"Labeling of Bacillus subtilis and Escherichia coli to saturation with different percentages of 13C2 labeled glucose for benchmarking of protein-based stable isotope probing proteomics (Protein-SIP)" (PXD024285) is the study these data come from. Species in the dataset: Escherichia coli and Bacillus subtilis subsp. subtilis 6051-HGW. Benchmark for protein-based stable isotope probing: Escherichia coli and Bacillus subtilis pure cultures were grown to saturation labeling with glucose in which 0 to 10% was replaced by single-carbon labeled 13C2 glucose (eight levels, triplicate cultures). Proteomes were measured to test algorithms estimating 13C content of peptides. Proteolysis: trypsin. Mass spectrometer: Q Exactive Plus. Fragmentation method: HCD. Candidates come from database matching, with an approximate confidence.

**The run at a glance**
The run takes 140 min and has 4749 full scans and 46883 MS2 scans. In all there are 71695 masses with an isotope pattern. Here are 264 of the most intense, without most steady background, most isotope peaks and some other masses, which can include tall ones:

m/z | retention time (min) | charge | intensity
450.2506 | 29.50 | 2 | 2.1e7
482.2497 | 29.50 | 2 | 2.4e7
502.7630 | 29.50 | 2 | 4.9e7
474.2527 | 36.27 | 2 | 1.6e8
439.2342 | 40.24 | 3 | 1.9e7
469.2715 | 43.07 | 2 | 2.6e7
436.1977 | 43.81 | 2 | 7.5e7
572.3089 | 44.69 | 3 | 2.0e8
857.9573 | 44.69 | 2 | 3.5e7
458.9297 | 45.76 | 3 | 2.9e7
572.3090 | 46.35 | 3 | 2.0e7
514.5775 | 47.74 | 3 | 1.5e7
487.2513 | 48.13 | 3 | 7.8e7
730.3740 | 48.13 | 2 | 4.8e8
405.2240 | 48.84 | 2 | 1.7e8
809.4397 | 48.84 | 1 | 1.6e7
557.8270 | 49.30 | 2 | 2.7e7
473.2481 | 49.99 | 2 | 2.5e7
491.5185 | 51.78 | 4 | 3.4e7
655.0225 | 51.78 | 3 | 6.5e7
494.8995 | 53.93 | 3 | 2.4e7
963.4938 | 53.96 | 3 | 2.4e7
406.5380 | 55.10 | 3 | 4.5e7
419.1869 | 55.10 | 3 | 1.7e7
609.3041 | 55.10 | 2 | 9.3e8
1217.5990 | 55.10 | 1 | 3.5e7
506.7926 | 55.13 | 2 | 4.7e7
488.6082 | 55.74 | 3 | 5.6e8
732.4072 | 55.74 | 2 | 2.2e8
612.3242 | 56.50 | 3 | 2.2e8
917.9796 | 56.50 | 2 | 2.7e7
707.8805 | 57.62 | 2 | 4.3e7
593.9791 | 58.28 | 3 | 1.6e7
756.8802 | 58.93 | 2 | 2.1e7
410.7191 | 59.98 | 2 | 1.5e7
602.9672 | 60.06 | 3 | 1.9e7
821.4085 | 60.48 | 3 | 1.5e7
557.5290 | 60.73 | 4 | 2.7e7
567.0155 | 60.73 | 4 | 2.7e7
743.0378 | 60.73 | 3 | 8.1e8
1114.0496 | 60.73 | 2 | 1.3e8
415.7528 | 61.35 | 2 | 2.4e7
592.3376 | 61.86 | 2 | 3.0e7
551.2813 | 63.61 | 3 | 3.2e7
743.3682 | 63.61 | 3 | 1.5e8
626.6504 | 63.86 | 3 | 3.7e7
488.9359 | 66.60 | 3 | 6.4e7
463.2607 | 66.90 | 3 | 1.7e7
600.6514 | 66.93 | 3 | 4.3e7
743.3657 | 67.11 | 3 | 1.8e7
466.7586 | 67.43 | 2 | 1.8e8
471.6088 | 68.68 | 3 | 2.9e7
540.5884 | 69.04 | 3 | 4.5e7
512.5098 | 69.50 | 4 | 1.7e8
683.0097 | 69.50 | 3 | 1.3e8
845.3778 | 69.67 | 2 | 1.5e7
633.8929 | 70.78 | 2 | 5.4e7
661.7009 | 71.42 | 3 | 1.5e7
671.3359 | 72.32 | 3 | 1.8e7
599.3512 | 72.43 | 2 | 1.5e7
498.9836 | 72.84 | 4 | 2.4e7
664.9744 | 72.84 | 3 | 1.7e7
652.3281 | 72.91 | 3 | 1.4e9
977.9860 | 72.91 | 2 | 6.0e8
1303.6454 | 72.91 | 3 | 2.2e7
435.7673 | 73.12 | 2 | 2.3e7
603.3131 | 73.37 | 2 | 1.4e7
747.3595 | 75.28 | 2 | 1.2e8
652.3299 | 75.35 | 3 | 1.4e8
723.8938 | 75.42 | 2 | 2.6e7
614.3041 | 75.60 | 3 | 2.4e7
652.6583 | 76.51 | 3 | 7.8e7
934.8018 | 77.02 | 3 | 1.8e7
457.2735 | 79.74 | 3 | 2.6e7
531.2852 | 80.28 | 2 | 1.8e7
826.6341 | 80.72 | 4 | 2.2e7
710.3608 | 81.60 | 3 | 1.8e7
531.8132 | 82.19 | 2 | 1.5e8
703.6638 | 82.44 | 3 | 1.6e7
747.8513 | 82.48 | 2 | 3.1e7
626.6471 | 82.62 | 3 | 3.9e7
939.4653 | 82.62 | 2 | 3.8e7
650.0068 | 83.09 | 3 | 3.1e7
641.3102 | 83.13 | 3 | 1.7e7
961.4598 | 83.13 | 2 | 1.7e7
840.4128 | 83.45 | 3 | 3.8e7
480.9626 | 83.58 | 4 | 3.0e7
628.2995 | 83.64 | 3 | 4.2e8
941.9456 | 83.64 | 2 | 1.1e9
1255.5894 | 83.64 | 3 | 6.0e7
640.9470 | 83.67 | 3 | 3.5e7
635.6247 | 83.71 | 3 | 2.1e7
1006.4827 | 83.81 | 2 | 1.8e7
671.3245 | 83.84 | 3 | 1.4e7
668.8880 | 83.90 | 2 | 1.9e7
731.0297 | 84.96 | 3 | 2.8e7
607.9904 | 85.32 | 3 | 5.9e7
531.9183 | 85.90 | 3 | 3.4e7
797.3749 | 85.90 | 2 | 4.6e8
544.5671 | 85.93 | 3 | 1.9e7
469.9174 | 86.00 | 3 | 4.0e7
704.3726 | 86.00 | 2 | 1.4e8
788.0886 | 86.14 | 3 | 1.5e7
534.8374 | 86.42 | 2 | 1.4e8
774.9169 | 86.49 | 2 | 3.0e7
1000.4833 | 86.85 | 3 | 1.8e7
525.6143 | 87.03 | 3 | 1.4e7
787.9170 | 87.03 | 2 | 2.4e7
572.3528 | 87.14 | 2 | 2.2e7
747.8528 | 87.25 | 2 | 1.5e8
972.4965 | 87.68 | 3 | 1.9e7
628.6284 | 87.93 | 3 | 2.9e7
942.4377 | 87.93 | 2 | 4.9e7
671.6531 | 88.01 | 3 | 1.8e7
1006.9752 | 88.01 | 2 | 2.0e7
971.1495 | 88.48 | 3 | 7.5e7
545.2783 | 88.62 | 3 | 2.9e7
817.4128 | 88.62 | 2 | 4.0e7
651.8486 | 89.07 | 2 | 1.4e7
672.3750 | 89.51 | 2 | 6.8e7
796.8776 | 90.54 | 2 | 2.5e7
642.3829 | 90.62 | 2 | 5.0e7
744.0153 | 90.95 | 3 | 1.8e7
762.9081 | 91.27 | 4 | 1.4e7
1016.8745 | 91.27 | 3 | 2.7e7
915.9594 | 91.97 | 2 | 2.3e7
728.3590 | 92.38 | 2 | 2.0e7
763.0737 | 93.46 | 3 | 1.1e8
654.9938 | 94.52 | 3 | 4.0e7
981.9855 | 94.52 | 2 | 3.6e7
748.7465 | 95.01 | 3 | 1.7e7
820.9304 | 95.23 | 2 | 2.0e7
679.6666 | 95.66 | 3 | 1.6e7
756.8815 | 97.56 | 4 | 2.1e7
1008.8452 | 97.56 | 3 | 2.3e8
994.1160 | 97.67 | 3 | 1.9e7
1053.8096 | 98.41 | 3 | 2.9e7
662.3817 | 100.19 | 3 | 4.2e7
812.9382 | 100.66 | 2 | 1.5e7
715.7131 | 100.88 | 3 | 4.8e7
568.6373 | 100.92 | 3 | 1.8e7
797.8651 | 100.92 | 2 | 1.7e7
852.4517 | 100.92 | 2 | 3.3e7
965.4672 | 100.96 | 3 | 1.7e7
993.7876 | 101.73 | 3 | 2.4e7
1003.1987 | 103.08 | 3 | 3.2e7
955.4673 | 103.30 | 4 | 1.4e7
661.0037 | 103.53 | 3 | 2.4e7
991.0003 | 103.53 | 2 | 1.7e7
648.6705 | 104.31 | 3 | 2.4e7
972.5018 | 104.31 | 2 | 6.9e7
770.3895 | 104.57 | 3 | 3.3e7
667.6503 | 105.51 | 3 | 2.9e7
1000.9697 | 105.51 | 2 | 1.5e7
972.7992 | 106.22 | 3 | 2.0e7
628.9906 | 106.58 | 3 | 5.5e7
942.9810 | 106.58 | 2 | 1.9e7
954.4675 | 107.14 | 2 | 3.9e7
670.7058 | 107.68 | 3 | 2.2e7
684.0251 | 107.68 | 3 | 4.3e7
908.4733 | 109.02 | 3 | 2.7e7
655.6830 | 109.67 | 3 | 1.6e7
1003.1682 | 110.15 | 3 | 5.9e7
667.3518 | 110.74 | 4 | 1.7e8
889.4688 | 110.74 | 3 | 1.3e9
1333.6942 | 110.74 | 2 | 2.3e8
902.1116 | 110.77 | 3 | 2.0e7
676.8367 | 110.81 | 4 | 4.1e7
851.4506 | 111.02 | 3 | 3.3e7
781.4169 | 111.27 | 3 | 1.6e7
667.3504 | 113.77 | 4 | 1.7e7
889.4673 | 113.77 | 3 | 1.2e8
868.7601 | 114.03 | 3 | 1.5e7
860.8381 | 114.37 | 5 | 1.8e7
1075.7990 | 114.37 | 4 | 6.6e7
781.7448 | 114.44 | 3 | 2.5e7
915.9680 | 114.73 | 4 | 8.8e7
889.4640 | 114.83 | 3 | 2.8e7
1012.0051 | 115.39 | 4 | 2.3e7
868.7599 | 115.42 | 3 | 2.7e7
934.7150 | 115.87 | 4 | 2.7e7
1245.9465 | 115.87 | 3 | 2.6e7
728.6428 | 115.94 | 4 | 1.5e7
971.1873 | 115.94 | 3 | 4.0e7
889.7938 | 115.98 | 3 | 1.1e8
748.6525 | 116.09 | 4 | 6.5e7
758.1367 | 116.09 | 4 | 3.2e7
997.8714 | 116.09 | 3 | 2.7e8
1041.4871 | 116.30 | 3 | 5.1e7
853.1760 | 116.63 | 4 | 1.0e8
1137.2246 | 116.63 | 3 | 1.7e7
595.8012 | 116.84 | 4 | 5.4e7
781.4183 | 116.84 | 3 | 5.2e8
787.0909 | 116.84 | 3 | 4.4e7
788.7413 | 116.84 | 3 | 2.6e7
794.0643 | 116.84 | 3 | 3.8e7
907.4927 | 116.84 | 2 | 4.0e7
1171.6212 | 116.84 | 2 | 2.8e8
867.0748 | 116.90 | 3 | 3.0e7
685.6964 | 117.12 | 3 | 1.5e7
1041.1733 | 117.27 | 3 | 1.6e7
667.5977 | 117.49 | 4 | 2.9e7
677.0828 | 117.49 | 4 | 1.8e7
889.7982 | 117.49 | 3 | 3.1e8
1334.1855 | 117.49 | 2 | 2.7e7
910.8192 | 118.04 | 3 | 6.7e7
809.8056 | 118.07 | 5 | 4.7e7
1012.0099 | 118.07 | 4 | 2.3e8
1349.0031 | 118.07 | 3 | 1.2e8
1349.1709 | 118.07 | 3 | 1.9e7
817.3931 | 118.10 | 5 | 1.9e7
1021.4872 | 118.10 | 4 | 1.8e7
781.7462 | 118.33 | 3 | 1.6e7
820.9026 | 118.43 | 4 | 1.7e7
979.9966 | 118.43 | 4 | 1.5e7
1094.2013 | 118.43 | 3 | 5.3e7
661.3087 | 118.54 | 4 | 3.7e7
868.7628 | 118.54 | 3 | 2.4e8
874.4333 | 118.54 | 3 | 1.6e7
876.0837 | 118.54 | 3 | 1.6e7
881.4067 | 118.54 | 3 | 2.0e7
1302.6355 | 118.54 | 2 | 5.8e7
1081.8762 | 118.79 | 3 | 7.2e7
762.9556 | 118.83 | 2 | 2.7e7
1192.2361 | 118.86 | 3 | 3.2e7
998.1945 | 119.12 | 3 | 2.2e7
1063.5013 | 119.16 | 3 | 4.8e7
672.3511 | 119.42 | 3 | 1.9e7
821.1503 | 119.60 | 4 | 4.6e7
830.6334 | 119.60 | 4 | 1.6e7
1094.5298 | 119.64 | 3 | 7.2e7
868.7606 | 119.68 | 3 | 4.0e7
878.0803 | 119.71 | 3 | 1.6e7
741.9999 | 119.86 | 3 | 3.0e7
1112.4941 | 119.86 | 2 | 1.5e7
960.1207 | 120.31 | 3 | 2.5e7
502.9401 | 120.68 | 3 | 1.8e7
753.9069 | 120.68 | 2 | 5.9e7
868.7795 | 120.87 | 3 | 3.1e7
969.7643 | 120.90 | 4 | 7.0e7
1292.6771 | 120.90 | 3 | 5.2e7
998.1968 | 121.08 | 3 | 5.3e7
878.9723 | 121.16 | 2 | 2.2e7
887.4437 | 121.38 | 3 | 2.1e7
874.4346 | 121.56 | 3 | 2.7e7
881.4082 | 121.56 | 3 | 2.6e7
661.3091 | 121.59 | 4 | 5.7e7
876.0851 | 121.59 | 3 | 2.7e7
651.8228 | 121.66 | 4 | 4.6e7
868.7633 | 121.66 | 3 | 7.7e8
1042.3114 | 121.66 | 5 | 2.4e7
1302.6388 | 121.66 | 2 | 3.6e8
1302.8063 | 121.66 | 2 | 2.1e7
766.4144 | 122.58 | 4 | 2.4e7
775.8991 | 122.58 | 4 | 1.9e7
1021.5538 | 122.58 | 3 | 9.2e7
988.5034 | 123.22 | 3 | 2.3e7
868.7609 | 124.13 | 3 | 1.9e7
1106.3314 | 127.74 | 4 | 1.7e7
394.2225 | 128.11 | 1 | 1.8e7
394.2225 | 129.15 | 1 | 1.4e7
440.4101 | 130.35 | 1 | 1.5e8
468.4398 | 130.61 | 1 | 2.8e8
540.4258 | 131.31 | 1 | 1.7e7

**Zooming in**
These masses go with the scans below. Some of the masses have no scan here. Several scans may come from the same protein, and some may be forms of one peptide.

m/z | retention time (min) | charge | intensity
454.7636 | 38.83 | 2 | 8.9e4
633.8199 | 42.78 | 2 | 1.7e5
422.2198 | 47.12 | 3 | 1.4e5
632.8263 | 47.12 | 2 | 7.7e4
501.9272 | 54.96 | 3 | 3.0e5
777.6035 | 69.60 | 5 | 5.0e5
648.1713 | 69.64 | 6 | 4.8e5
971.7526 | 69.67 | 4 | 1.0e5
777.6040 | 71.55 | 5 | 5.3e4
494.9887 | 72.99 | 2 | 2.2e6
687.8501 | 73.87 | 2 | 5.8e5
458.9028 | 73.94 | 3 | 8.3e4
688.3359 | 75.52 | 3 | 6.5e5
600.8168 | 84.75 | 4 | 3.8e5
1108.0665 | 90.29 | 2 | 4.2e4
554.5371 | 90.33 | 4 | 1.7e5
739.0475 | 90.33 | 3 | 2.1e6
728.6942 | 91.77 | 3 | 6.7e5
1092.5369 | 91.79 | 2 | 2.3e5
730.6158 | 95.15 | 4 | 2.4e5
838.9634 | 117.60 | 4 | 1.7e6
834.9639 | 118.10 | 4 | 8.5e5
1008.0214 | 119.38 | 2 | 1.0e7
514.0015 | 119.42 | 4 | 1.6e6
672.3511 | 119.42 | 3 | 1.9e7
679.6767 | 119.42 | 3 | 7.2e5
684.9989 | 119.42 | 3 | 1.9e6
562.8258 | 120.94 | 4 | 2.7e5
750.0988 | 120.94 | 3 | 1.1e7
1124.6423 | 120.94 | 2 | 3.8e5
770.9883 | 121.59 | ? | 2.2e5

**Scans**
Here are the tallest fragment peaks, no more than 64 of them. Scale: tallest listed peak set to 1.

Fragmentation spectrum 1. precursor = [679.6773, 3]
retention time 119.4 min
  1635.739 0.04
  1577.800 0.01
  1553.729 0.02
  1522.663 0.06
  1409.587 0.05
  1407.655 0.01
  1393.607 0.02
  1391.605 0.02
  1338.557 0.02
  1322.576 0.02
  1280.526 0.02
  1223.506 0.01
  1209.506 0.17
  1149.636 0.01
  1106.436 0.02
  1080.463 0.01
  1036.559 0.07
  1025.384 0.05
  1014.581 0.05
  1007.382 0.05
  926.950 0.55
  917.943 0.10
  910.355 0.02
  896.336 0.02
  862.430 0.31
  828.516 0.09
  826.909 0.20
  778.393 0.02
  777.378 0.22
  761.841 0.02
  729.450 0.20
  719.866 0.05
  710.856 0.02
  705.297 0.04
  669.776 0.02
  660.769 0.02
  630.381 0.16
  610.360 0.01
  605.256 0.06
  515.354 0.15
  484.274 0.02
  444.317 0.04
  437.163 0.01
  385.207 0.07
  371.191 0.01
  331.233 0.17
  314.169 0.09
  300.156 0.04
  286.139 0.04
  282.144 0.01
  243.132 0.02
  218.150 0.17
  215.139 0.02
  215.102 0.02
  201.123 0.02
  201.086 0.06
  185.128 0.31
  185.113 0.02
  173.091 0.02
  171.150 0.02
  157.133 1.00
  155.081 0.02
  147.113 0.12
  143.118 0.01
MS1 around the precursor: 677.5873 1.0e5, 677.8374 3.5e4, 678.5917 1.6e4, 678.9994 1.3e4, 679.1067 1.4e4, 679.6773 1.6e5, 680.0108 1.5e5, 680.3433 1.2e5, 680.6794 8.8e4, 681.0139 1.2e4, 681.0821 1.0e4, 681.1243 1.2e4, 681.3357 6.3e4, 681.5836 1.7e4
Suggested sequence: AIEAVDEC(cam)LGEVVDAILAK with a sodium ion in place of a proton (+21.982 Da) (unlocalised)
Match confidence: fairly confident
Other possibilities: n/a
Source protein: 2,3-bisphosphoglycerate-independent phosphoglycerate mutase (gpmI, P39773)
Fragment assignments: 147.113 is y1; 157.133 is a2; 173.091 is int(EA-CO); 185.128 is b2; 201.086 is int(EA); 201.123 is y2-NH3; 215.102 is int(VD); 215.139 is int(IE-CO); 218.150 is y2; 243.132 is int(IE); 282.144 is int(EAV-H2O); 286.139 is int(AVD); 300.156 is int(EAV); 314.169 is b3; 331.233 is y3; 385.207 is b4; 437.163 is int(AVDE(na)); 444.317 is y4; 484.274 is b5; 515.354 is y5; 630.381 is y6; 710.856 is y13-H2O^2+; 719.866 is y13^2+; 729.450 is y7; 777.378 is y14^2+; 826.909 is y15^2+; 828.516 is y8; 862.430 is y16^2+; 910.355 is b8; 917.943 is y17-H2O^2+; 926.950 is y17^2+; 1014.581 is y10; 1080.463 is b10; 1209.506 is b11; 1522.663 is b14

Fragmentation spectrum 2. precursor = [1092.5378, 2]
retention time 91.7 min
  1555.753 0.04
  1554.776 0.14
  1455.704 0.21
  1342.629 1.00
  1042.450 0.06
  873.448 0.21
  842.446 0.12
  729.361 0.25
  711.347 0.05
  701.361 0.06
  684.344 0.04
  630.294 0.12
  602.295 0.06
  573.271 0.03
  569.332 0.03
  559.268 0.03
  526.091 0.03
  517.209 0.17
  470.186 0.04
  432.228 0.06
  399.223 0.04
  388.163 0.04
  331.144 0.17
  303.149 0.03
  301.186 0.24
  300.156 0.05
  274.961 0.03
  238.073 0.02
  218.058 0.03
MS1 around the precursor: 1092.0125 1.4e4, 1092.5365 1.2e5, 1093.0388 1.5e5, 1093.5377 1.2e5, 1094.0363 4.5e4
Suggested sequence: C(cam)GIGEIVIPENEPGSSIMPGK
Match confidence: confident
Other possibilities: n/a
Source protein: Fumarate hydratase class II (fumC, P07343)
Fragment assignments: 218.058 is b2; 300.156 is int(IGE); 301.186 is y3; 303.149 is a3; 331.144 is b3; 388.163 is b4; 399.223 is int(GEIV); 432.228 is y4; 470.186 is int(PENE); 517.209 is b5; 573.271 is int(PGSSIM); 602.295 is a6; 630.294 is b6; 701.361 is y7-H2O; 711.347 is b7-H2O; 729.361 is b7; 842.446 is b8; 873.448 is y9; 1342.629 is y13; 1455.704 is y14; 1554.776 is y15

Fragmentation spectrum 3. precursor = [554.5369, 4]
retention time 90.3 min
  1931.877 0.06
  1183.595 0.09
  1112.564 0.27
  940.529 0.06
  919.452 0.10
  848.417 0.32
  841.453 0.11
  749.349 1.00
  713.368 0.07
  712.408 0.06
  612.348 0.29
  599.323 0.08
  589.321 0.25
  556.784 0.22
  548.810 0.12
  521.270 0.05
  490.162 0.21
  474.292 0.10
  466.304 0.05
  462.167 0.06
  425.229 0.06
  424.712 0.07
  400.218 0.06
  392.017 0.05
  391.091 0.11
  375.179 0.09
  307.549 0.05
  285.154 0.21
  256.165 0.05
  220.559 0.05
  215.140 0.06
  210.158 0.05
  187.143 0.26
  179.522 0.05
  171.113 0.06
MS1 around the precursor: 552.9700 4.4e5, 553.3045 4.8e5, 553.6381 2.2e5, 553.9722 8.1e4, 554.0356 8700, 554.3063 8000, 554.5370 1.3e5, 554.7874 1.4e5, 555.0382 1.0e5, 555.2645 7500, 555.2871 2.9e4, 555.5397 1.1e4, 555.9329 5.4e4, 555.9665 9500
Suggested sequence: LGNLDAEKAEAIAAVC(cam)DDVLK
Match confidence: confident
Other possibilities: n/a
Source protein: Fumarate hydratase class II (fumC, P07343)
Fragment assignments: 171.113 is b2; 256.165 is int(AIA); 285.154 is b3; 375.179 is y6^2+; 391.091 is int(C(cam)DD); 400.218 is int(AEKA); 424.712 is y7^2+; 474.292 is y4; 490.162 is int(VC(cam)DD); 521.270 is b10^2+; 556.784 is b11^2+; 589.321 is y5; 749.349 is y6; 841.453 is b8; 848.417 is y7; 919.452 is y8; 1112.564 is b11

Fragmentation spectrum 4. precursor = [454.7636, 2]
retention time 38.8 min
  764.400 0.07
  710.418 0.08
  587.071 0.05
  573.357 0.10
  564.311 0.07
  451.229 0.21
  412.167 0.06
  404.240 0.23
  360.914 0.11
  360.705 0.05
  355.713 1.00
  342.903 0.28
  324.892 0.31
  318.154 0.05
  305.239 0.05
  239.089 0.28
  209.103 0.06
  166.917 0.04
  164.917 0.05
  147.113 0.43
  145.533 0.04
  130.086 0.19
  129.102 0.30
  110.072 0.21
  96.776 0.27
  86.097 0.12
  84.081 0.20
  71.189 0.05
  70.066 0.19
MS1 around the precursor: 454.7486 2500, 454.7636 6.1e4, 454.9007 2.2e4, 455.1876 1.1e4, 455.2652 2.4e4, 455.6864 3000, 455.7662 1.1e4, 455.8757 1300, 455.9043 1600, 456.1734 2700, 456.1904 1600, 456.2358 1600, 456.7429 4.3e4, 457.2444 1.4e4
Suggested sequence: unassigned

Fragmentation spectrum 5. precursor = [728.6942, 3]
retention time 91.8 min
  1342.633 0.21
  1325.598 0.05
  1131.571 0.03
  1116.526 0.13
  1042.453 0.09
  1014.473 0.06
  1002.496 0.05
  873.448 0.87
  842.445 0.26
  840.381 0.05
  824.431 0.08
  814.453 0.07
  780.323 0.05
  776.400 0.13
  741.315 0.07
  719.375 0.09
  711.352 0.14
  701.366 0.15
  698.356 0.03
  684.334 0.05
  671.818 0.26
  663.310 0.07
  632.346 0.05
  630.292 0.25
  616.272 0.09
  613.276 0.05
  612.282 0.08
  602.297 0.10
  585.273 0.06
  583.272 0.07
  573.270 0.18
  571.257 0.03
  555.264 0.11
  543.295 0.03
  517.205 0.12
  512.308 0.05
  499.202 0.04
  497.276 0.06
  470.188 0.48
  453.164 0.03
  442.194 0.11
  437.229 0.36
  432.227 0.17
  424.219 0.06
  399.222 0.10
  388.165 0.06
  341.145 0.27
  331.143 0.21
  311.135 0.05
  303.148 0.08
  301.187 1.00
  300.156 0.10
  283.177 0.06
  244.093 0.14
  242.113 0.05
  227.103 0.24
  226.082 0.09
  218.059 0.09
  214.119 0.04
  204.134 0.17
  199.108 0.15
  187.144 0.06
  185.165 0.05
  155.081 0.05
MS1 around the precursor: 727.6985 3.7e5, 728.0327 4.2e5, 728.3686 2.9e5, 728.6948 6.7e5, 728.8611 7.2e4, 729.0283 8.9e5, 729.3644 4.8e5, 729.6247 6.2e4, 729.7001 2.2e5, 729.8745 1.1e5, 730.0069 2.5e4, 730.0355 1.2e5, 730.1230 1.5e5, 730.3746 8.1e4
Same neutral mass as scan 2, at another charge and at about the same time. Shared peaks include that scan's b4, b5, b6, b8, y3, y4, y9 and y13.
Suggested sequence: C(cam)GIGEIVIPENEPGSSIMPGK
Match confidence: confident
Other possibilities: n/a
Source protein: Fumarate hydratase class II (fumC, P07343)
Fragment assignments: 155.081 is int(PG); 199.108 is int(PE-CO); 204.134 is y2; 218.059 is b2; 226.082 is int(EN-H2O); 227.103 is int(PE); 242.113 is int(PGS); 244.093 is int(EN); 283.177 is y3-H2O; 300.156 is int(IGE); 301.187 is y3; 303.148 is a3; 331.143 is b3; 341.145 is int(PEN); 388.165 is b4; 399.222 is int(GEIV); 432.227 is y4; 437.229 is y9^2+; 470.188 is int(PENE); 499.202 is b5-H2O; 517.205 is b5; 573.270 is int(PGSSIM); 602.297 is a6; 612.282 is b6-H2O; 630.292 is b6; 632.346 is y6; 663.310 is y13-NH3^2+; 671.818 is y13^2+; 701.366 is y7-H2O; 711.352 is b7-H2O; 719.375 is y7; 776.400 is y8; 814.453 is a8; 824.431 is b8-H2O; 842.445 is b8; 873.448 is y9; 1002.496 is y10; 1116.526 is y11; 1325.598 is y13-NH3; 1342.633 is y13

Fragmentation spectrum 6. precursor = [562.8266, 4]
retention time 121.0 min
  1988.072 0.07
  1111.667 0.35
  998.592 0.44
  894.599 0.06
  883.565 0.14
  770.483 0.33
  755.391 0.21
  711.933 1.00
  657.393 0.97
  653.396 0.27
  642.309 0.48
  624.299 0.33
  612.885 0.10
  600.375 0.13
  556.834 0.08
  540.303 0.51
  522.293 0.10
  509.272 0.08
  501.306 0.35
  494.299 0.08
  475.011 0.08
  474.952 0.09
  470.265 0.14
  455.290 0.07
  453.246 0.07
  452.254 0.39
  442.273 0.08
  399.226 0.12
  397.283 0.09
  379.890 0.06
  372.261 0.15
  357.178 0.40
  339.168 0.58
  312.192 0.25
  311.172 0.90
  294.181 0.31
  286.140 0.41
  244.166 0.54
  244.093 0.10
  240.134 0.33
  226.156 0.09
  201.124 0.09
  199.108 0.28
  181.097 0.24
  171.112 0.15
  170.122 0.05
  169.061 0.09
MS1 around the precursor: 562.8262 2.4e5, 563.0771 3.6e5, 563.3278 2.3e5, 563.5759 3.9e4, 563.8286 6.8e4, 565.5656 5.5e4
Suggested sequence: EGGILGDLAPTLLDLLGVEKPK
Match confidence: confident
Other possibilities: n/a
Source protein: 2,3-bisphosphoglycerate-independent phosphoglycerate mutase (gpmI, P39773)
Fragment assignments: 169.061 is b2-H2O; 171.112 is int(GI); 181.097 is int(PT-H2O); 199.108 is int(PT); 226.156 is y2-H2O; 244.093 is b3; 244.166 is y2; 286.140 is int(LGD); 294.181 is int(PTL-H2O); 312.192 is int(PTL); 339.168 is b4-H2O; 357.178 is b4; 372.261 is y3; 399.226 is int(ILGD); 452.254 is b5-H2O; 455.290 is int(LLDL); 470.265 is b5; 474.952 is y13^3+; 501.306 is y4; 509.272 is b6-H2O; 540.303 is int(PTLLD); 600.375 is y5; 612.885 is y11^2+; 624.299 is b7-H2O; 642.309 is b7; 657.393 is y6; 711.933 is y13^2+; 755.391 is b8; 770.483 is y7; 883.565 is y8; 998.592 is y9; 1111.667 is y10; 1988.072 is b20-NH3

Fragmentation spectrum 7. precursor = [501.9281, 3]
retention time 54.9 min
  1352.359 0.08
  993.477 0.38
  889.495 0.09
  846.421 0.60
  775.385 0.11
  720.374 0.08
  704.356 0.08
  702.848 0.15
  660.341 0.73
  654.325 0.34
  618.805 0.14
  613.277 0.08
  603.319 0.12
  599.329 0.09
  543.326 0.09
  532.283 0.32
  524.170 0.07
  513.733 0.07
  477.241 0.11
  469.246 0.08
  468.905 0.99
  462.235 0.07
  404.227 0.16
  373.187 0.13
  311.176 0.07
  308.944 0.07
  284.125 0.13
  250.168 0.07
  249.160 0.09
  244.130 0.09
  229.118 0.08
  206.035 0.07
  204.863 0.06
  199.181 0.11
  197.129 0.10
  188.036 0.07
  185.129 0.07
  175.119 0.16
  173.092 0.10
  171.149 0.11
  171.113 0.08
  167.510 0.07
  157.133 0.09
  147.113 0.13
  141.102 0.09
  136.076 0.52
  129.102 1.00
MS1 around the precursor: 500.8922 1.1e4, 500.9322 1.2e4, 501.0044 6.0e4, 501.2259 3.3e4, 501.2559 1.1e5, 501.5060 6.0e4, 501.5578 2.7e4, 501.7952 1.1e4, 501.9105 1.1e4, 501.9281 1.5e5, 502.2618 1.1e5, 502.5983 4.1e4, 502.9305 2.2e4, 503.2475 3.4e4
Suggested sequence: VPADKFWGAQTQR
Match confidence: confident
Other possibilities: n/a
Source protein: Fumarate hydratase class II (fumC, P07343)
Fragment assignments: 175.119 is y1; 197.129 is b2; 284.125 is int(PAD); 404.227 is y3; 462.235 is int(ADKF); 468.905 is y12^3+; 532.283 is y4; 603.319 is y5; 618.805 is y10^2+; 654.325 is y11^2+; 660.341 is y6; 702.848 is y12^2+; 846.421 is y7; 993.477 is y8

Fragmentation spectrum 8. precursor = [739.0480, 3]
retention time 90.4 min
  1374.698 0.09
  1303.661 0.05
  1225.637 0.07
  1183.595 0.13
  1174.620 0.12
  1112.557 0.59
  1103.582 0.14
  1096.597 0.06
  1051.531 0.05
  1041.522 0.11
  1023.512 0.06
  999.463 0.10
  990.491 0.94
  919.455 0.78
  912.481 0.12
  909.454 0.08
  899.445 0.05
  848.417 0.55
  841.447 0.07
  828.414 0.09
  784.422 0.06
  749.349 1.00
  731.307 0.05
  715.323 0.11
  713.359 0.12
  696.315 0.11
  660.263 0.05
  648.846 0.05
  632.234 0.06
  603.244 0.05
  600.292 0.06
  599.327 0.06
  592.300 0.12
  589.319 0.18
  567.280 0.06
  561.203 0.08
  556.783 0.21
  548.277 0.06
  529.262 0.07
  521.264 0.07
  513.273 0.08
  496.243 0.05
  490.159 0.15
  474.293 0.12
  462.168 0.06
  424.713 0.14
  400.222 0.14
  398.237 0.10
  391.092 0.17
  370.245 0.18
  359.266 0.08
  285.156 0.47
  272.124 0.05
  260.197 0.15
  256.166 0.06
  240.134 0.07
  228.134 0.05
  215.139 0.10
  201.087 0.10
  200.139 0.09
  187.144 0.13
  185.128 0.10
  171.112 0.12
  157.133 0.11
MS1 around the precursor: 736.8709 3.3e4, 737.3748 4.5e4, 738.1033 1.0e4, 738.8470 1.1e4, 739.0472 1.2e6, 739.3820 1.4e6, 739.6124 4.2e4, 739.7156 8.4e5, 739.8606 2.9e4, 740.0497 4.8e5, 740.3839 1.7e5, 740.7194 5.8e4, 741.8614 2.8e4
Same neutral mass as scan 3, at another charge and at about the same time. The peaks in common include that scan's b11, b11^2+, y4, y5, y6, y7, y7^2+ and y8.
Suggested sequence: LGNLDAEKAEAIAAVC(cam)DDVLK
Match confidence: confident
Other possibilities: n/a
Source protein: Fumarate hydratase class II (fumC, P07343)
Fragment assignments: 157.133 is int(AI-CO); 171.112 is b2; 185.128 is int(AI); 200.139 is int(KA); 201.087 is int(AE); 228.134 is int(NL); 256.166 is int(AIA); 260.197 is y2; 272.124 is int(AEA); 285.156 is b3; 359.266 is y3; 370.245 is a4; 391.092 is int(C(cam)DD); 398.237 is b4; 400.222 is int(AEKA); 424.713 is y7^2+; 474.293 is y4; 490.159 is int(VC(cam)DD); 496.243 is b5-NH3; 513.273 is b5; 521.264 is b10^2+; 548.277 is b11-NH3^2+; 556.783 is b11^2+; 567.280 is b6-NH3; 589.319 is y5; 648.846 is b13^2+; 696.315 is b7-NH3; 749.349 is y6; 841.447 is b8; 848.417 is y7; 909.454 is y17^2+; 912.481 is b9; 919.455 is y8; 990.491 is y9; 1023.512 is b10-H2O; 1041.522 is b10; 1051.531 is y20^2+; 1103.582 is y10; 1112.557 is b11; 1174.620 is y11; 1225.637 is b12; 1303.661 is y12; 1374.698 is y13

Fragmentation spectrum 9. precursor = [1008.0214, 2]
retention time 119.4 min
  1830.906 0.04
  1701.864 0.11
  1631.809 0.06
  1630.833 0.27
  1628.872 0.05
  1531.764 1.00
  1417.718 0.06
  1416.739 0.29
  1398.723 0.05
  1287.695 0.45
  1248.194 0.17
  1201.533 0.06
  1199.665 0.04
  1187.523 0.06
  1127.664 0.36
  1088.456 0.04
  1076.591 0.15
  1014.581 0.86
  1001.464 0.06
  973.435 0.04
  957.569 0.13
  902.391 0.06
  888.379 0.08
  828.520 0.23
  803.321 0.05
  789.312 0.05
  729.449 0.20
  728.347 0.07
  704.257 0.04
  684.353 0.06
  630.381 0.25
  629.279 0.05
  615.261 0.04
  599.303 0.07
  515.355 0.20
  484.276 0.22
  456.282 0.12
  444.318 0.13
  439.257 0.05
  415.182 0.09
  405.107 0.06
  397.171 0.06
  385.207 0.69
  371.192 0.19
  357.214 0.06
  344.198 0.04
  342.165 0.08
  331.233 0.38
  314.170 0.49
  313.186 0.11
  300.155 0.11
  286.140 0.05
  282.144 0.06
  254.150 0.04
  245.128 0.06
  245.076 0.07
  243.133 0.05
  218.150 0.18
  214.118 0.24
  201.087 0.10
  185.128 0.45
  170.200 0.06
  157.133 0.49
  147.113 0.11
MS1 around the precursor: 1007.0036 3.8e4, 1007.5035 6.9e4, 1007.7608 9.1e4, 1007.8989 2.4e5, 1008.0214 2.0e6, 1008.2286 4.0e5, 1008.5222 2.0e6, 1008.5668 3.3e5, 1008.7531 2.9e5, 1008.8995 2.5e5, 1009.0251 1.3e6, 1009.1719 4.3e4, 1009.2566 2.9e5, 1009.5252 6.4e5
Against scan 1, the neutral mass is about 21.98 Da lighter. The peaks in common include that scan's y2, y3, y4, y5, y6, y7, y8 and y10. Moved by the same mass: that scan's b8 to 888.379, b11 to 1187.523.
Suggested sequence: AIEAVDEC(cam)LGEVVDAILAK
Match confidence: confident
Other possibilities: n/a
Source protein: 2,3-bisphosphoglycerate-independent phosphoglycerate mutase (gpmI, P39773)
Fragment assignments: 147.113 is y1; 157.133 is a2; 185.128 is b2; 201.087 is int(EA); 218.150 is y2; 243.133 is int(IE); 245.076 is int(DE); 282.144 is int(EAV-H2O); 286.140 is int(AVD); 300.155 is int(EAV); 314.170 is b3; 331.233 is y3; 357.214 is a4; 385.207 is b4; 405.107 is int(DEC(cam)); 415.182 is int(EAVD); 444.318 is y4; 456.282 is a5; 484.276 is b5; 515.355 is y5; 599.303 is b6; 630.381 is y6; 728.347 is b7; 729.449 is y7; 828.520 is y8; 888.379 is b8; 957.569 is y9; 1001.464 is b9; 1014.581 is y10; 1127.664 is y11; 1187.523 is b11; 1287.695 is y12; 1398.723 is y13-H2O; 1416.739 is y13; 1531.764 is y14; 1630.833 is y15; 1701.864 is y16; 1830.906 is y17

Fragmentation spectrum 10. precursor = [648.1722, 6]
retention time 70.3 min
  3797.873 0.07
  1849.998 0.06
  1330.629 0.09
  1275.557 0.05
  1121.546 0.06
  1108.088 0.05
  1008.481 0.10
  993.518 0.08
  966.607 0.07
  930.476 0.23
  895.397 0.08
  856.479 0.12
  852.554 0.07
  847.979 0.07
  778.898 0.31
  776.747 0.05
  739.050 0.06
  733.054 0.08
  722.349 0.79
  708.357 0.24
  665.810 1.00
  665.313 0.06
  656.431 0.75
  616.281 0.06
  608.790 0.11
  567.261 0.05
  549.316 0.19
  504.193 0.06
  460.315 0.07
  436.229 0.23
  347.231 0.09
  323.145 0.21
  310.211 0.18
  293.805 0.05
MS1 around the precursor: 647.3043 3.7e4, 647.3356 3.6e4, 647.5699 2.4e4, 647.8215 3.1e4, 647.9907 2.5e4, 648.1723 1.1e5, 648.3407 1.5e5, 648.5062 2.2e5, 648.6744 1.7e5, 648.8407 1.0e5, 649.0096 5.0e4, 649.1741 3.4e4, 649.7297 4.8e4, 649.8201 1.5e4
Suggested sequence: GGHAIITADHGNADILITESGEPHTAHTTNPVPVIVTK
Match confidence: fairly confident
Other possibilities: n/a
Source protein: 2,3-bisphosphoglycerate-independent phosphoglycerate mutase (gpmI, P39773)
Fragment assignments: 310.211 is int(PVI); 323.145 is b4; 347.231 is y3; 436.229 is b5; 460.315 is y4; 549.316 is b6; 656.431 is y6; 665.810 is b14^2+; 722.349 is b15^2+; 739.050 is y21^3+; 776.747 is y22^3+; 778.898 is b16^2+; 847.979 is y16-NH3^2+; 852.554 is y8; 856.479 is y16^2+; 966.607 is y9; 1108.088 is y21^2+; 1330.629 is b14

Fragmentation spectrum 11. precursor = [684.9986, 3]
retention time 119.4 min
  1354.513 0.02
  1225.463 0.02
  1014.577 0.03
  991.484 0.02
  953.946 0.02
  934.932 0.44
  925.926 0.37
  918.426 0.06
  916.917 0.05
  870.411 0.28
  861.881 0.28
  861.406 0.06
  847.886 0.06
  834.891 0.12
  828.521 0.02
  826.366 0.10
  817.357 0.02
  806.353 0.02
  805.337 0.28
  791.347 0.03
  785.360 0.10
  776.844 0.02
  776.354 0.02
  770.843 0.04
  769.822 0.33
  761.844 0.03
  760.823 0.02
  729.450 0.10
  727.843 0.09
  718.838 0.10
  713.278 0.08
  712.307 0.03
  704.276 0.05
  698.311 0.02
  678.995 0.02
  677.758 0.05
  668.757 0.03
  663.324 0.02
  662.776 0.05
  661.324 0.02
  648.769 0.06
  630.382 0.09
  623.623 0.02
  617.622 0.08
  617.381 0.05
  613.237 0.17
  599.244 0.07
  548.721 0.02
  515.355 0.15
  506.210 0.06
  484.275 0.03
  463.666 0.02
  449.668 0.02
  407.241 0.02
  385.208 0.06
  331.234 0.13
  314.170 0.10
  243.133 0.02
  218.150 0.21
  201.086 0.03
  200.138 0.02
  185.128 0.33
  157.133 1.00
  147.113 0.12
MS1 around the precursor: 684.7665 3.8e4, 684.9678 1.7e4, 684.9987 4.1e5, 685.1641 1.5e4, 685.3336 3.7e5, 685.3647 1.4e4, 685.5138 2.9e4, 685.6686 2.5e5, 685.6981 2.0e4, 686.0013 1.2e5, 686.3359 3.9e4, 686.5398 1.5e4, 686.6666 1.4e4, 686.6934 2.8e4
Suggested sequence: unidentified

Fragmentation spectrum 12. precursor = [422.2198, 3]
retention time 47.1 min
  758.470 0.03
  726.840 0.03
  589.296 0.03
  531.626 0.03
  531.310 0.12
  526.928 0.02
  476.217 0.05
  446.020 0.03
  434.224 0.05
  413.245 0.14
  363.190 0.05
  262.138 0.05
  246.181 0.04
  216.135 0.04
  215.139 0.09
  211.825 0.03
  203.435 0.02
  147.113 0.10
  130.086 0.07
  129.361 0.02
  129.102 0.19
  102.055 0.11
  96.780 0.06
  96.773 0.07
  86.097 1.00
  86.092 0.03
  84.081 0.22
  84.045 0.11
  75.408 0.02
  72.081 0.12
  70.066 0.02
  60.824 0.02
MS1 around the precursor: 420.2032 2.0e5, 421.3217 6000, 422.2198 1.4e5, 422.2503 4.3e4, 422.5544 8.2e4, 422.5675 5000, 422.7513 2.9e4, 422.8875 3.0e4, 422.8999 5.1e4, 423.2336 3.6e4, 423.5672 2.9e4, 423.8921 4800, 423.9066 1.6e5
Suggested sequence: SKEMILEATDK
Match confidence: confident
Other possibilities: n/a
Source protein: Fumarate hydratase class II (fumC, P07343)
Fragment assignments: 84.045 is immonium E-H2O; 84.081 is immonium K-NH3; 86.097 is immonium L/I; 102.055 is immonium E; 129.102 is y1-H2O; 130.086 is y1-NH3; 147.113 is y1; 216.135 is b2; 262.138 is y2; 363.190 is y3; 434.224 is y4; 476.217 is b4; 589.296 is b5

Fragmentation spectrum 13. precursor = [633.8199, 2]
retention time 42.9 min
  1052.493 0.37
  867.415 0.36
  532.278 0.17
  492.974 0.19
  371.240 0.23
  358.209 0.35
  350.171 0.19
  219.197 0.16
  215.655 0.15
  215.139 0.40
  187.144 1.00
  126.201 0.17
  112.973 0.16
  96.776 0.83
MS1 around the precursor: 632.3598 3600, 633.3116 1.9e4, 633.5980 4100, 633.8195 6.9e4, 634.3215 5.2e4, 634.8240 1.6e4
Suggested sequence: LTGQTFSSSPNK
Match confidence: fairly confident
Other possibilities: n/a
Source protein: Fumarate hydratase class II (fumC, P07343)
Fragment assignments: 187.144 is a2; 215.139 is b2; 358.209 is y3; 532.278 is y5; 867.415 is y8; 1052.493 is y10

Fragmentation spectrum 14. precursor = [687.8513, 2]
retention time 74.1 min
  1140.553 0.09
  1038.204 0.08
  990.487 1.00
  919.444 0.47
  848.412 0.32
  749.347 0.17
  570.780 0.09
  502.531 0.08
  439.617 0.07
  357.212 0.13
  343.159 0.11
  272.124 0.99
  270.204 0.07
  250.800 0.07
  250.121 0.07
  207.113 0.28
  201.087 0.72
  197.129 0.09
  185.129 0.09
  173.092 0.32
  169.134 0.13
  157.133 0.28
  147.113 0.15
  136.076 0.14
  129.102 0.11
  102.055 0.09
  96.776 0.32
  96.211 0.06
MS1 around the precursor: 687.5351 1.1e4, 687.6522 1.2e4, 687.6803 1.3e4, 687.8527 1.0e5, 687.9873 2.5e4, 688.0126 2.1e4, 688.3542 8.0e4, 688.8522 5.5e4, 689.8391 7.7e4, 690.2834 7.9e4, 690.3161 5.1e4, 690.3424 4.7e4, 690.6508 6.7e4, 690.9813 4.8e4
Relative to scan 3, the neutral mass is about 840.43 Da lighter. Shared peaks include scan 3's y6, y7 and y8.
Suggested sequence: AEAIAAVC(cam)DDVLK
Match confidence: confident
Other possibilities: n/a
Source protein: Fumarate hydratase class II (fumC, P07343)
Fragment assignments: 102.055 is immonium E; 129.102 is y1-H2O; 147.113 is y1; 157.133 is int(AI-CO); 173.092 is a2; 185.129 is int(AI); 201.087 is b2; 272.124 is b3; 749.347 is y6; 848.412 is y7; 919.444 is y8; 990.487 is y9

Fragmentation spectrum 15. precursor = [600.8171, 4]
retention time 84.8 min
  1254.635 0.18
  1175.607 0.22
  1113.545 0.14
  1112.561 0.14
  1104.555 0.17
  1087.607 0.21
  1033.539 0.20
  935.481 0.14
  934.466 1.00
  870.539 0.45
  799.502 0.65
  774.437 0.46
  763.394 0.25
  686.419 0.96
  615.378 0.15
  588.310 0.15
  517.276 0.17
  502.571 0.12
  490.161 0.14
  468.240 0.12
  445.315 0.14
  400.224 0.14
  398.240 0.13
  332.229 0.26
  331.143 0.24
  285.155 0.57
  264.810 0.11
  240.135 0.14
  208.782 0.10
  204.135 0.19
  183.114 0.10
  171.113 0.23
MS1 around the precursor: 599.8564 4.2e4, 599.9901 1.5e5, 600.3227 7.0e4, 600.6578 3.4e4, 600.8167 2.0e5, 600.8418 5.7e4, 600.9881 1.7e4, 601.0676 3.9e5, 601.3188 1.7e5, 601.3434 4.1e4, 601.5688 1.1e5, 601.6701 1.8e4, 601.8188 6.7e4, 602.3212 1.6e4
Against scan 8, this peptide measures about 185.12 Da heavier. Recurring here: scan 8's b2, b3, b4 and b11. Shifted by that mass, divided by the ion's charge: that scan's y2 to 445.315 (y4 here), y5 to 774.437 (y7 here), y6 to 934.466 (y8 here), y7 to 1033.539 (y9 here), y7^2+ to 517.276 (y9^2+ here).
Suggested sequence: LGNLDAEKAEAIAAVC(cam)DDVLKGK
Match confidence: confident
Other possibilities: n/a
Source protein: Fumarate hydratase class II (fumC, P07343)
Fragment assignments: 171.113 is b2; 204.135 is y2; 285.155 is b3; 332.229 is y3; 398.240 is b4; 445.315 is y4; 490.161 is int(VC(cam)DD); 517.276 is y9^2+; 588.310 is y11^2+; 774.437 is y7; 934.466 is y8; 935.481 is y18-H2O^2+; 1033.539 is y9; 1112.561 is b11; 1175.607 is y11
Another precursor seems to contribute: IGC(cam)AIAIDVLR, charge 2, m/z 600.84; its peaks: 331.143 is b3; 686.419 is y6; 799.502 is y7; 870.539 is y8

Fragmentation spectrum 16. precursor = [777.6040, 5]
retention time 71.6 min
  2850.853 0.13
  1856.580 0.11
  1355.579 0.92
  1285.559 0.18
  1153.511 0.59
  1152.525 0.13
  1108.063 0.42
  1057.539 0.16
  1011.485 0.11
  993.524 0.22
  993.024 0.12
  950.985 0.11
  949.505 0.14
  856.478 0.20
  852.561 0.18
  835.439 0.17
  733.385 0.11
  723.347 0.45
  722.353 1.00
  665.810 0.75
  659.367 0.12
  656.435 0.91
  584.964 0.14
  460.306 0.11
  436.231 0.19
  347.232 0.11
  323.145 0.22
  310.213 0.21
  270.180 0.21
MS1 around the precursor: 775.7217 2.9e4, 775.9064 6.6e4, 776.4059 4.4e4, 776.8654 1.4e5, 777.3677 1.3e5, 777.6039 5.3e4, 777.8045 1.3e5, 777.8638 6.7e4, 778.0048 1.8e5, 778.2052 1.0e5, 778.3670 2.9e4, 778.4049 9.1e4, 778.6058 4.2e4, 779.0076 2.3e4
Same neutral mass as scan 10, in a different charge state. Shared peaks include scan 10's b14^2+, b15^2+, y3, y4, y6, y8, y16^2+ and y21^2+.
Suggested sequence: GGHAIITADHGNADILITESGEPHTAHTTNPVPVIVTK
Match confidence: fairly confident
Other possibilities: n/a
Source protein: 2,3-bisphosphoglycerate-independent phosphoglycerate mutase (gpmI, P39773)
Fragment assignments: 310.213 is int(PVI); 323.145 is b4; 347.232 is y3; 436.231 is b5; 460.306 is y4; 656.435 is y6; 665.810 is b14^2+; 722.353 is b15^2+; 835.439 is b17^2+; 852.561 is y8; 856.478 is y16^2+; 949.505 is y18^2+; 993.024 is y19^2+; 993.524 is y19^2+ iso1; 1011.485 is b30^3+; 1057.539 is y20^2+; 1108.063 is y21^2+

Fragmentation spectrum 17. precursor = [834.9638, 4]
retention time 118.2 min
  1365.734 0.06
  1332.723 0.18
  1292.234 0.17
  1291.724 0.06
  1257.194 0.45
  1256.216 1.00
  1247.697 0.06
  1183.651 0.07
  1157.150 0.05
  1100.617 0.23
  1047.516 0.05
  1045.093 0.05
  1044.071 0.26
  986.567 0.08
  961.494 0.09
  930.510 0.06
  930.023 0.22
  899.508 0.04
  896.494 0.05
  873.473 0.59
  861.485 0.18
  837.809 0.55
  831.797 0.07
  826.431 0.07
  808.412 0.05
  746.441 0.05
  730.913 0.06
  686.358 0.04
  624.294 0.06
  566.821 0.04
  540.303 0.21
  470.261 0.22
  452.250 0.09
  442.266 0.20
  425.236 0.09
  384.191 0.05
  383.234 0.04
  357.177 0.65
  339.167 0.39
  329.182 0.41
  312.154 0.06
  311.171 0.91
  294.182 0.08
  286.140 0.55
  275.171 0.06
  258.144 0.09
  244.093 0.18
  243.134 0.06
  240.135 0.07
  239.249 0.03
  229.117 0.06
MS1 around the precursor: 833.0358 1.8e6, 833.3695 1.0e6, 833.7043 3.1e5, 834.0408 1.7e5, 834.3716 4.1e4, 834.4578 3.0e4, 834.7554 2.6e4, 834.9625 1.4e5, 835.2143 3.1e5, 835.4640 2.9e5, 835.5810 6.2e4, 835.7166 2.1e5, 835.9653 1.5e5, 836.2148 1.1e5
Relative to scan 6, this peptide measures about 1088.55 Da heavier. Shared peaks include scan 6's b3, b4 and b5. Shifted by that mass, divided by the ion's charge: scan 6's y2 to 1332.723 (y12 here), y11^2+ to 1157.150 (y21^2+ here), y13^2+ to 1256.216 (y23^2+ here), y13^3+ to 837.809 (y23^3+ here).
Suggested sequence: EGGILGDLAPTLLDLLGVEKPKEMTGTSLIQK
Match confidence: fairly confident
Other possibilities: n/a
Source protein: 2,3-bisphosphoglycerate-independent phosphoglycerate mutase (gpmI, P39773)
Fragment assignments: 229.117 is int(DL); 244.093 is b3; 258.144 is y2-NH3; 275.171 is y2; 286.140 is int(LGD); 329.182 is a4; 339.167 is b4-H2O; 357.177 is b4; 442.266 is a5; 452.250 is b5-H2O; 470.261 is b5; 540.303 is int(PTLLD); 624.294 is b7-H2O; 730.913 is y13^2+; 746.441 is y7; 808.412 is b9-H2O; 826.431 is b9; 837.809 is y23^3+; 861.485 is y24^3+; 873.473 is y16^2+; 930.023 is y17^2+; 961.494 is y9-NH3; 986.567 is y18^2+; 1044.071 is y19^2+; 1100.617 is y20^2+; 1157.150 is y21^2+; 1247.697 is y23-NH3^2+; 1256.216 is y23^2+; 1291.724 is y24^2+; 1292.234 is y24^2+ iso1; 1332.723 is y12; 1365.734 is b14

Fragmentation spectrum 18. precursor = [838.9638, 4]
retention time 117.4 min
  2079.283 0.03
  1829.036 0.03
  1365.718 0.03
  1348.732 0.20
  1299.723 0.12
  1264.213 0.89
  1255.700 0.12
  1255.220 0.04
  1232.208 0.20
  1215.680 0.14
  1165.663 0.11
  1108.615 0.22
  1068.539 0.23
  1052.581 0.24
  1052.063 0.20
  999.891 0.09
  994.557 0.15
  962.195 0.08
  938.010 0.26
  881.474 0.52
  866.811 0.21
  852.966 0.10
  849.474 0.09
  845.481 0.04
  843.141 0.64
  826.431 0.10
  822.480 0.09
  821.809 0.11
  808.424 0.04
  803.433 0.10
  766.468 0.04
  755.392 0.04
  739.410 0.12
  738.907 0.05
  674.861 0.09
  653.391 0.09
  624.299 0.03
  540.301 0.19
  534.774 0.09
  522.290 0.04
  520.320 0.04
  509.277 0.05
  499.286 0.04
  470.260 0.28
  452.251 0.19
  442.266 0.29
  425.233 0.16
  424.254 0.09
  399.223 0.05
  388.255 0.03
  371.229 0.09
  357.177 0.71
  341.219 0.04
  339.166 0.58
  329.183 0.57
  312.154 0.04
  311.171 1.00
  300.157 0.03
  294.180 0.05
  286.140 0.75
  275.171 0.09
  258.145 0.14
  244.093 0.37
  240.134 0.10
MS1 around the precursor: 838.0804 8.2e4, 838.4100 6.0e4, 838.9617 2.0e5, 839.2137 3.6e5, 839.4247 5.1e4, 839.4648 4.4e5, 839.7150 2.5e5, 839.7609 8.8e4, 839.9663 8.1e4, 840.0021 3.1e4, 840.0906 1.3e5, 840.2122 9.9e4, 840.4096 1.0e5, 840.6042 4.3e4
Compared with scan 17, the neutral mass is about 16.00 Da heavier. The peaks in common include scan 17's b3, b4, b5, b9, b14 and y2. Shifted by that mass, divided by the ion's charge: scan 17's y13^2+ to 738.907, y16^2+ to 881.474, y17^2+ to 938.010, y18^2+ to 994.557, y19^2+ to 1052.063.
Suggested sequence: EGGILGDLAPTLLDLLGVEKPKEM(ox)TGTSLIQK
Match confidence: confident
Other possibilities: n/a
Source protein: 2,3-bisphosphoglycerate-independent phosphoglycerate mutase (gpmI, P39773)
Fragment assignments: 244.093 is b3; 258.145 is y2-NH3; 275.171 is y2; 286.140 is int(LGD); 300.157 is int(DLA); 329.183 is a4; 339.166 is b4-H2O; 341.219 is int(GGIL); 357.177 is b4; 371.229 is y3-NH3; 388.255 is y3; 399.223 is int(ILGD); 442.266 is a5; 452.251 is b5-H2O; 470.260 is b5; 509.277 is b6-H2O; 540.301 is int(PTLLD); 624.299 is b7-H2O; 653.391 is int(PTLLDL); 674.861 is y12^2+; 738.907 is y13^2+; 739.410 is y20^3+; 755.392 is b8; 803.433 is y14^2+; 808.424 is b9-H2O; 826.431 is b9; 843.141 is y23^3+; 849.474 is y16-CH4SO^2+; 852.966 is y15^2+; 866.811 is y24^3+; 881.474 is y16^2+; 938.010 is y17^2+; 994.557 is y18^2+; 1052.063 is y19^2+; 1108.615 is y20^2+; 1215.680 is y22^2+; 1232.208 is y23-CH4SO^2+; 1255.700 is y23-NH3^2+; 1264.213 is y23^2+; 1299.723 is y24^2+; 1365.718 is b14

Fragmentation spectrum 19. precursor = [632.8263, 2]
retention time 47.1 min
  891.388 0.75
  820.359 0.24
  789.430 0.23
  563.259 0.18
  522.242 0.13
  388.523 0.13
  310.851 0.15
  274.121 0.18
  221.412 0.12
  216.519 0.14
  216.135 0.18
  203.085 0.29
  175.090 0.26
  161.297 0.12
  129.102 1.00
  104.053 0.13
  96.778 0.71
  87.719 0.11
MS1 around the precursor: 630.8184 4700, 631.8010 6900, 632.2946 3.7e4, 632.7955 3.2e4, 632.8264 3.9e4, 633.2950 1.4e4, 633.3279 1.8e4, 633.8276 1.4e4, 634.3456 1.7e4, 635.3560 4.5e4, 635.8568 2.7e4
Suggested sequence: SKEMILEATDK
Match confidence: fairly confident
Other possibilities: n/a
Source protein: Fumarate hydratase class II (fumC, P07343)
Fragment assignments: 104.053 is immonium M; 129.102 is y1-H2O; 216.135 is b2; 563.259 is y5; 789.430 is y7

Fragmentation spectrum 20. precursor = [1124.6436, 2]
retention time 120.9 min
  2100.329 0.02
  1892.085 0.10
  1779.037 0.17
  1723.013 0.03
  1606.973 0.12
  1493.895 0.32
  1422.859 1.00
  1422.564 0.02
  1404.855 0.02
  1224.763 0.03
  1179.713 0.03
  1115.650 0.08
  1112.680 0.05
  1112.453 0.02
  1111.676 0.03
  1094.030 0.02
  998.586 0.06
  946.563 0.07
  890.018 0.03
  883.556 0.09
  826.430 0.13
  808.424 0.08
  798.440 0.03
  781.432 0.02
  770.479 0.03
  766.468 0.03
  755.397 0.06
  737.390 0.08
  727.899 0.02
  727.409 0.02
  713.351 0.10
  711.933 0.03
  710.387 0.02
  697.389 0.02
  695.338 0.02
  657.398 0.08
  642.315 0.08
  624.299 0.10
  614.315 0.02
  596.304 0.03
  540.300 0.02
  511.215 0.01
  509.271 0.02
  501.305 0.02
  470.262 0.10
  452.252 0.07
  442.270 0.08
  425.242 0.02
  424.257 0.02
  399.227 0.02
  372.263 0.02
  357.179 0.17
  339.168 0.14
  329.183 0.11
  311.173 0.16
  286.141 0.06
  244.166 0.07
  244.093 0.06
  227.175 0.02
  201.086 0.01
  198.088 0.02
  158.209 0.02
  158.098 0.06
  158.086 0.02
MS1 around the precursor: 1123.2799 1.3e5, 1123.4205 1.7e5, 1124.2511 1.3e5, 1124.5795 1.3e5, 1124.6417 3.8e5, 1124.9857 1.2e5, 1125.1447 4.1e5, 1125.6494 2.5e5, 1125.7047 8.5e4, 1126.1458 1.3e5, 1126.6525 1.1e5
Same neutral mass as scan 6, at another charge and at about the same time. The peaks in common include scan 6's y3, y4, y6, y7, y8, y9, y10 and y13^2+.
Suggested sequence: EGGILGDLAPTLLDLLGVEKPK
Match confidence: confident
Other possibilities: n/a
Source protein: 2,3-bisphosphoglycerate-independent phosphoglycerate mutase (gpmI, P39773)
Fragment assignments: 227.175 is int(IL); 244.093 is b3; 244.166 is y2; 286.141 is int(LGD); 329.183 is a4; 339.168 is b4-H2O; 357.179 is b4; 372.263 is y3; 399.227 is int(ILGD); 442.270 is a5; 452.252 is b5-H2O; 470.262 is b5; 501.305 is y4; 509.271 is b6-H2O; 614.315 is a7; 624.299 is b7-H2O; 642.315 is b7; 657.398 is y6; 711.933 is y13^2+; 737.390 is b8-H2O; 755.397 is b8; 770.479 is y7; 798.440 is a9; 808.424 is b9-H2O; 826.430 is b9; 883.556 is y8; 890.018 is y17^2+; 946.563 is y18^2+; 998.586 is y9; 1111.676 is y10; 1115.650 is precursor-H2O^2+; 1224.763 is y11; 1404.855 is y13-H2O; 1422.859 is y13; 1493.895 is y14; 1606.973 is y15; 1779.037 is y17; 1892.085 is y18

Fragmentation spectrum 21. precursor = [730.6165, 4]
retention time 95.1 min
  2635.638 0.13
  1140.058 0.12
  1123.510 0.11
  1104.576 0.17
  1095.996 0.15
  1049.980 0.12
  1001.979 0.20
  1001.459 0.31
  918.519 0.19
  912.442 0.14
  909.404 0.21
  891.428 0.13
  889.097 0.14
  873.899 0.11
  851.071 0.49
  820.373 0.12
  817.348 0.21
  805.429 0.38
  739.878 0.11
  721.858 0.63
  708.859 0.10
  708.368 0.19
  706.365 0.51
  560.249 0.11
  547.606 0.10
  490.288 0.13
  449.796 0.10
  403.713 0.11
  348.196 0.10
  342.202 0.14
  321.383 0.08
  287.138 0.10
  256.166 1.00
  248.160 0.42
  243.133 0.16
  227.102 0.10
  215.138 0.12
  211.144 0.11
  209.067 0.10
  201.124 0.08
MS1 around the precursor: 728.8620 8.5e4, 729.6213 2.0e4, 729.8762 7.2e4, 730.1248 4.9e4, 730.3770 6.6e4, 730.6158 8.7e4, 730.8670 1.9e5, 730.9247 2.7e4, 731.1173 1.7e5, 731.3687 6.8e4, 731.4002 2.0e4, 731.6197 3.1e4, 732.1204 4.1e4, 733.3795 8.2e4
Suggested sequence: ALAIGGTAVGTGINAHPEFGELVSEEITK with a calcium ion in place of two protons (+37.947 Da); the site is not settled
Match confidence: tentative
Other possibilities: n/a
Source protein: Fumarate hydratase class II (fumC, P07343), if the peptide is right
Fragment assignments: 215.138 is int(IT); 243.133 is int(EL); 248.160 is y2; 256.166 is b3; 287.138 is int(GGTA); 342.202 is int(ELV); 490.288 is y4; 706.365 is y6; 805.429 is y7; 851.071 is y25^3+; 912.442 is y27^3+; 918.519 is y8; 1001.459 is b21^2+; 1104.576 is y10

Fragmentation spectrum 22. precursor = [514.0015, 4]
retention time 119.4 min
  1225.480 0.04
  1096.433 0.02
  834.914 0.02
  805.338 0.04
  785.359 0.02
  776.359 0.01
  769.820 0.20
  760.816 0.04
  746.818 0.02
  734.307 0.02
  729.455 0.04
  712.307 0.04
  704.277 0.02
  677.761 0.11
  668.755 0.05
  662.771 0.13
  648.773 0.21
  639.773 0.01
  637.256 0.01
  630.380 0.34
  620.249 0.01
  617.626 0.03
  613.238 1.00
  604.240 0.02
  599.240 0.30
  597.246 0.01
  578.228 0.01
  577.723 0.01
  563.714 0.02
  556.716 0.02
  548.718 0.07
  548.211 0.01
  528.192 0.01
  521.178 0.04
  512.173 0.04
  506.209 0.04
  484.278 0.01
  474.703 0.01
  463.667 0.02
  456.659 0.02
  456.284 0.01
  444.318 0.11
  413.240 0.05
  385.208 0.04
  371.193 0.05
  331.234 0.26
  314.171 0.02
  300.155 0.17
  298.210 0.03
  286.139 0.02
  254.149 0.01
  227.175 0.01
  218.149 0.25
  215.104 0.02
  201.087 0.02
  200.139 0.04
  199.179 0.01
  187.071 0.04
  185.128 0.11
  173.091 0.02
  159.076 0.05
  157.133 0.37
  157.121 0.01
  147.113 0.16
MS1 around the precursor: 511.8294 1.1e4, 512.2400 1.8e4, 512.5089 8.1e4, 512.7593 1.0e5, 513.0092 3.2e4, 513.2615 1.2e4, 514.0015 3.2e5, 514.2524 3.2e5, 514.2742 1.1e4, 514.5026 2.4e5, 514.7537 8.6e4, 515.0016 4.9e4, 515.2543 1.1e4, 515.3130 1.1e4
Against scan 9, this peptide measures about 37.95 Da heavier. Shared peaks include scan 9's b4, b5, y1, y2, y3, y4, y6 and y7. Moved by the same mass: scan 9's b11 to 1225.480.
Suggested sequence: AIEAVDEC(cam)LGEVVDAILAK plus a calcium ion in place of two protons (+37.947 Da), site not determined
Match confidence: fairly confident
Other possibilities: n/a
Source protein: 2,3-bisphosphoglycerate-independent phosphoglycerate mutase (gpmI, P39773)
Fragment assignments: 147.113 is y1; 157.133 is a2; 185.128 is b2; 200.139 is y2-H2O; 218.149 is y2; 286.139 is int(AVD); 298.210 is int(AIL); 300.155 is int(EAV); 314.171 is b3; 331.234 is y3; 385.208 is b4; 413.240 is int(IEAV); 444.318 is y4; 456.284 is a5; 484.278 is b5; 630.380 is y6; 729.455 is y7; 776.359 is y14-H2O^2+; 785.359 is y14^2+; 1096.433 is b10; 1225.480 is b11

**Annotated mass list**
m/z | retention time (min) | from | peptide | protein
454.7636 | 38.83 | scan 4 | not assigned | -
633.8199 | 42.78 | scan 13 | LTGQTFSSSPNK | fumC
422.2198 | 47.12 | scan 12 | SKEMILEATDK | fumC
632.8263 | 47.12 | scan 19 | SKEMILEATDK | fumC
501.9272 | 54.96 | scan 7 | VPADKFWGAQTQR | fumC
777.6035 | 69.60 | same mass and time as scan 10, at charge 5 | GGHAIITADHGNADILITESGEPHTAHTTNPVPVIVTK | gpmI
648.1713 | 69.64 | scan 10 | GGHAIITADHGNADILITESGEPHTAHTTNPVPVIVTK | gpmI
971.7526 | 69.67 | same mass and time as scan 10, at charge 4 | GGHAIITADHGNADILITESGEPHTAHTTNPVPVIVTK | gpmI
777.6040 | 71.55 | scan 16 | GGHAIITADHGNADILITESGEPHTAHTTNPVPVIVTK | gpmI
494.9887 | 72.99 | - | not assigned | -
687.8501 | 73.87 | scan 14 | AEAIAAVC(cam)DDVLK | fumC
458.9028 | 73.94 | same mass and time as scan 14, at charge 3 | AEAIAAVC(cam)DDVLK | fumC
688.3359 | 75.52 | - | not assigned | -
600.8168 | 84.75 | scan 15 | LGNLDAEKAEAIAAVC(cam)DDVLKGK | fumC
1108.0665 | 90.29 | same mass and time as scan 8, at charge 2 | LGNLDAEKAEAIAAVC(cam)DDVLK | fumC
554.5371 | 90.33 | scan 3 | LGNLDAEKAEAIAAVC(cam)DDVLK | fumC
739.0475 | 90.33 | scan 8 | LGNLDAEKAEAIAAVC(cam)DDVLK | fumC
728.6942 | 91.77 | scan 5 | C(cam)GIGEIVIPENEPGSSIMPGK | fumC
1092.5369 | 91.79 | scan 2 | C(cam)GIGEIVIPENEPGSSIMPGK | fumC
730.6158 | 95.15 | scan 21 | ALAIGGTAVGTGINAHPEFGELVSEEITK + a calcium ion in place of two protons (+37.947 Da) (site open) (only a guess) | fumC, if the peptide is right
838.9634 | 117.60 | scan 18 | EGGILGDLAPTLLDLLGVEKPKEM(ox)TGTSLIQK | gpmI
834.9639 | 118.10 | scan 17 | EGGILGDLAPTLLDLLGVEKPKEMTGTSLIQK | gpmI
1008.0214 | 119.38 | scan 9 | AIEAVDEC(cam)LGEVVDAILAK | gpmI
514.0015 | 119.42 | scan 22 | AIEAVDEC(cam)LGEVVDAILAK with a calcium ion in place of two protons (+37.947 Da) (unlocalised) | gpmI
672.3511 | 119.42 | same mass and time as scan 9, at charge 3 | AIEAVDEC(cam)LGEVVDAILAK | gpmI
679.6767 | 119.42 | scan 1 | AIEAVDEC(cam)LGEVVDAILAK with a sodium ion in place of a proton (+21.982 Da); the site is not settled | gpmI
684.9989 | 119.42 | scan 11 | not assigned | -
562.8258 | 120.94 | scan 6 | EGGILGDLAPTLLDLLGVEKPK | gpmI
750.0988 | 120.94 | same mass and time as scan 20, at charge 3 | EGGILGDLAPTLLDLLGVEKPK | gpmI
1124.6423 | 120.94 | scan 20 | EGGILGDLAPTLLDLLGVEKPK | gpmI
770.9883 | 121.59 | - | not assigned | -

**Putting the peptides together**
- Scans 1, 6, 9, 10, 16, 17, 18, 20 and 22: 4 peptides of 2,3-bisphosphoglycerate-independent phosphoglycerate mutase (gpmI, P39773). These scans cover residues 417-473 and 480-511 of its 511 residues.
- Scans 2, 3, 5, 7, 8, 12, 13, 14, 15 and 19: 7 peptides of Fumarate hydratase class II (fumC, P07343). These scans cover residues 15-27, 61-83, 209-219, 251-262 and 302-322 of its 462 residues. Scan 21 may belong here too.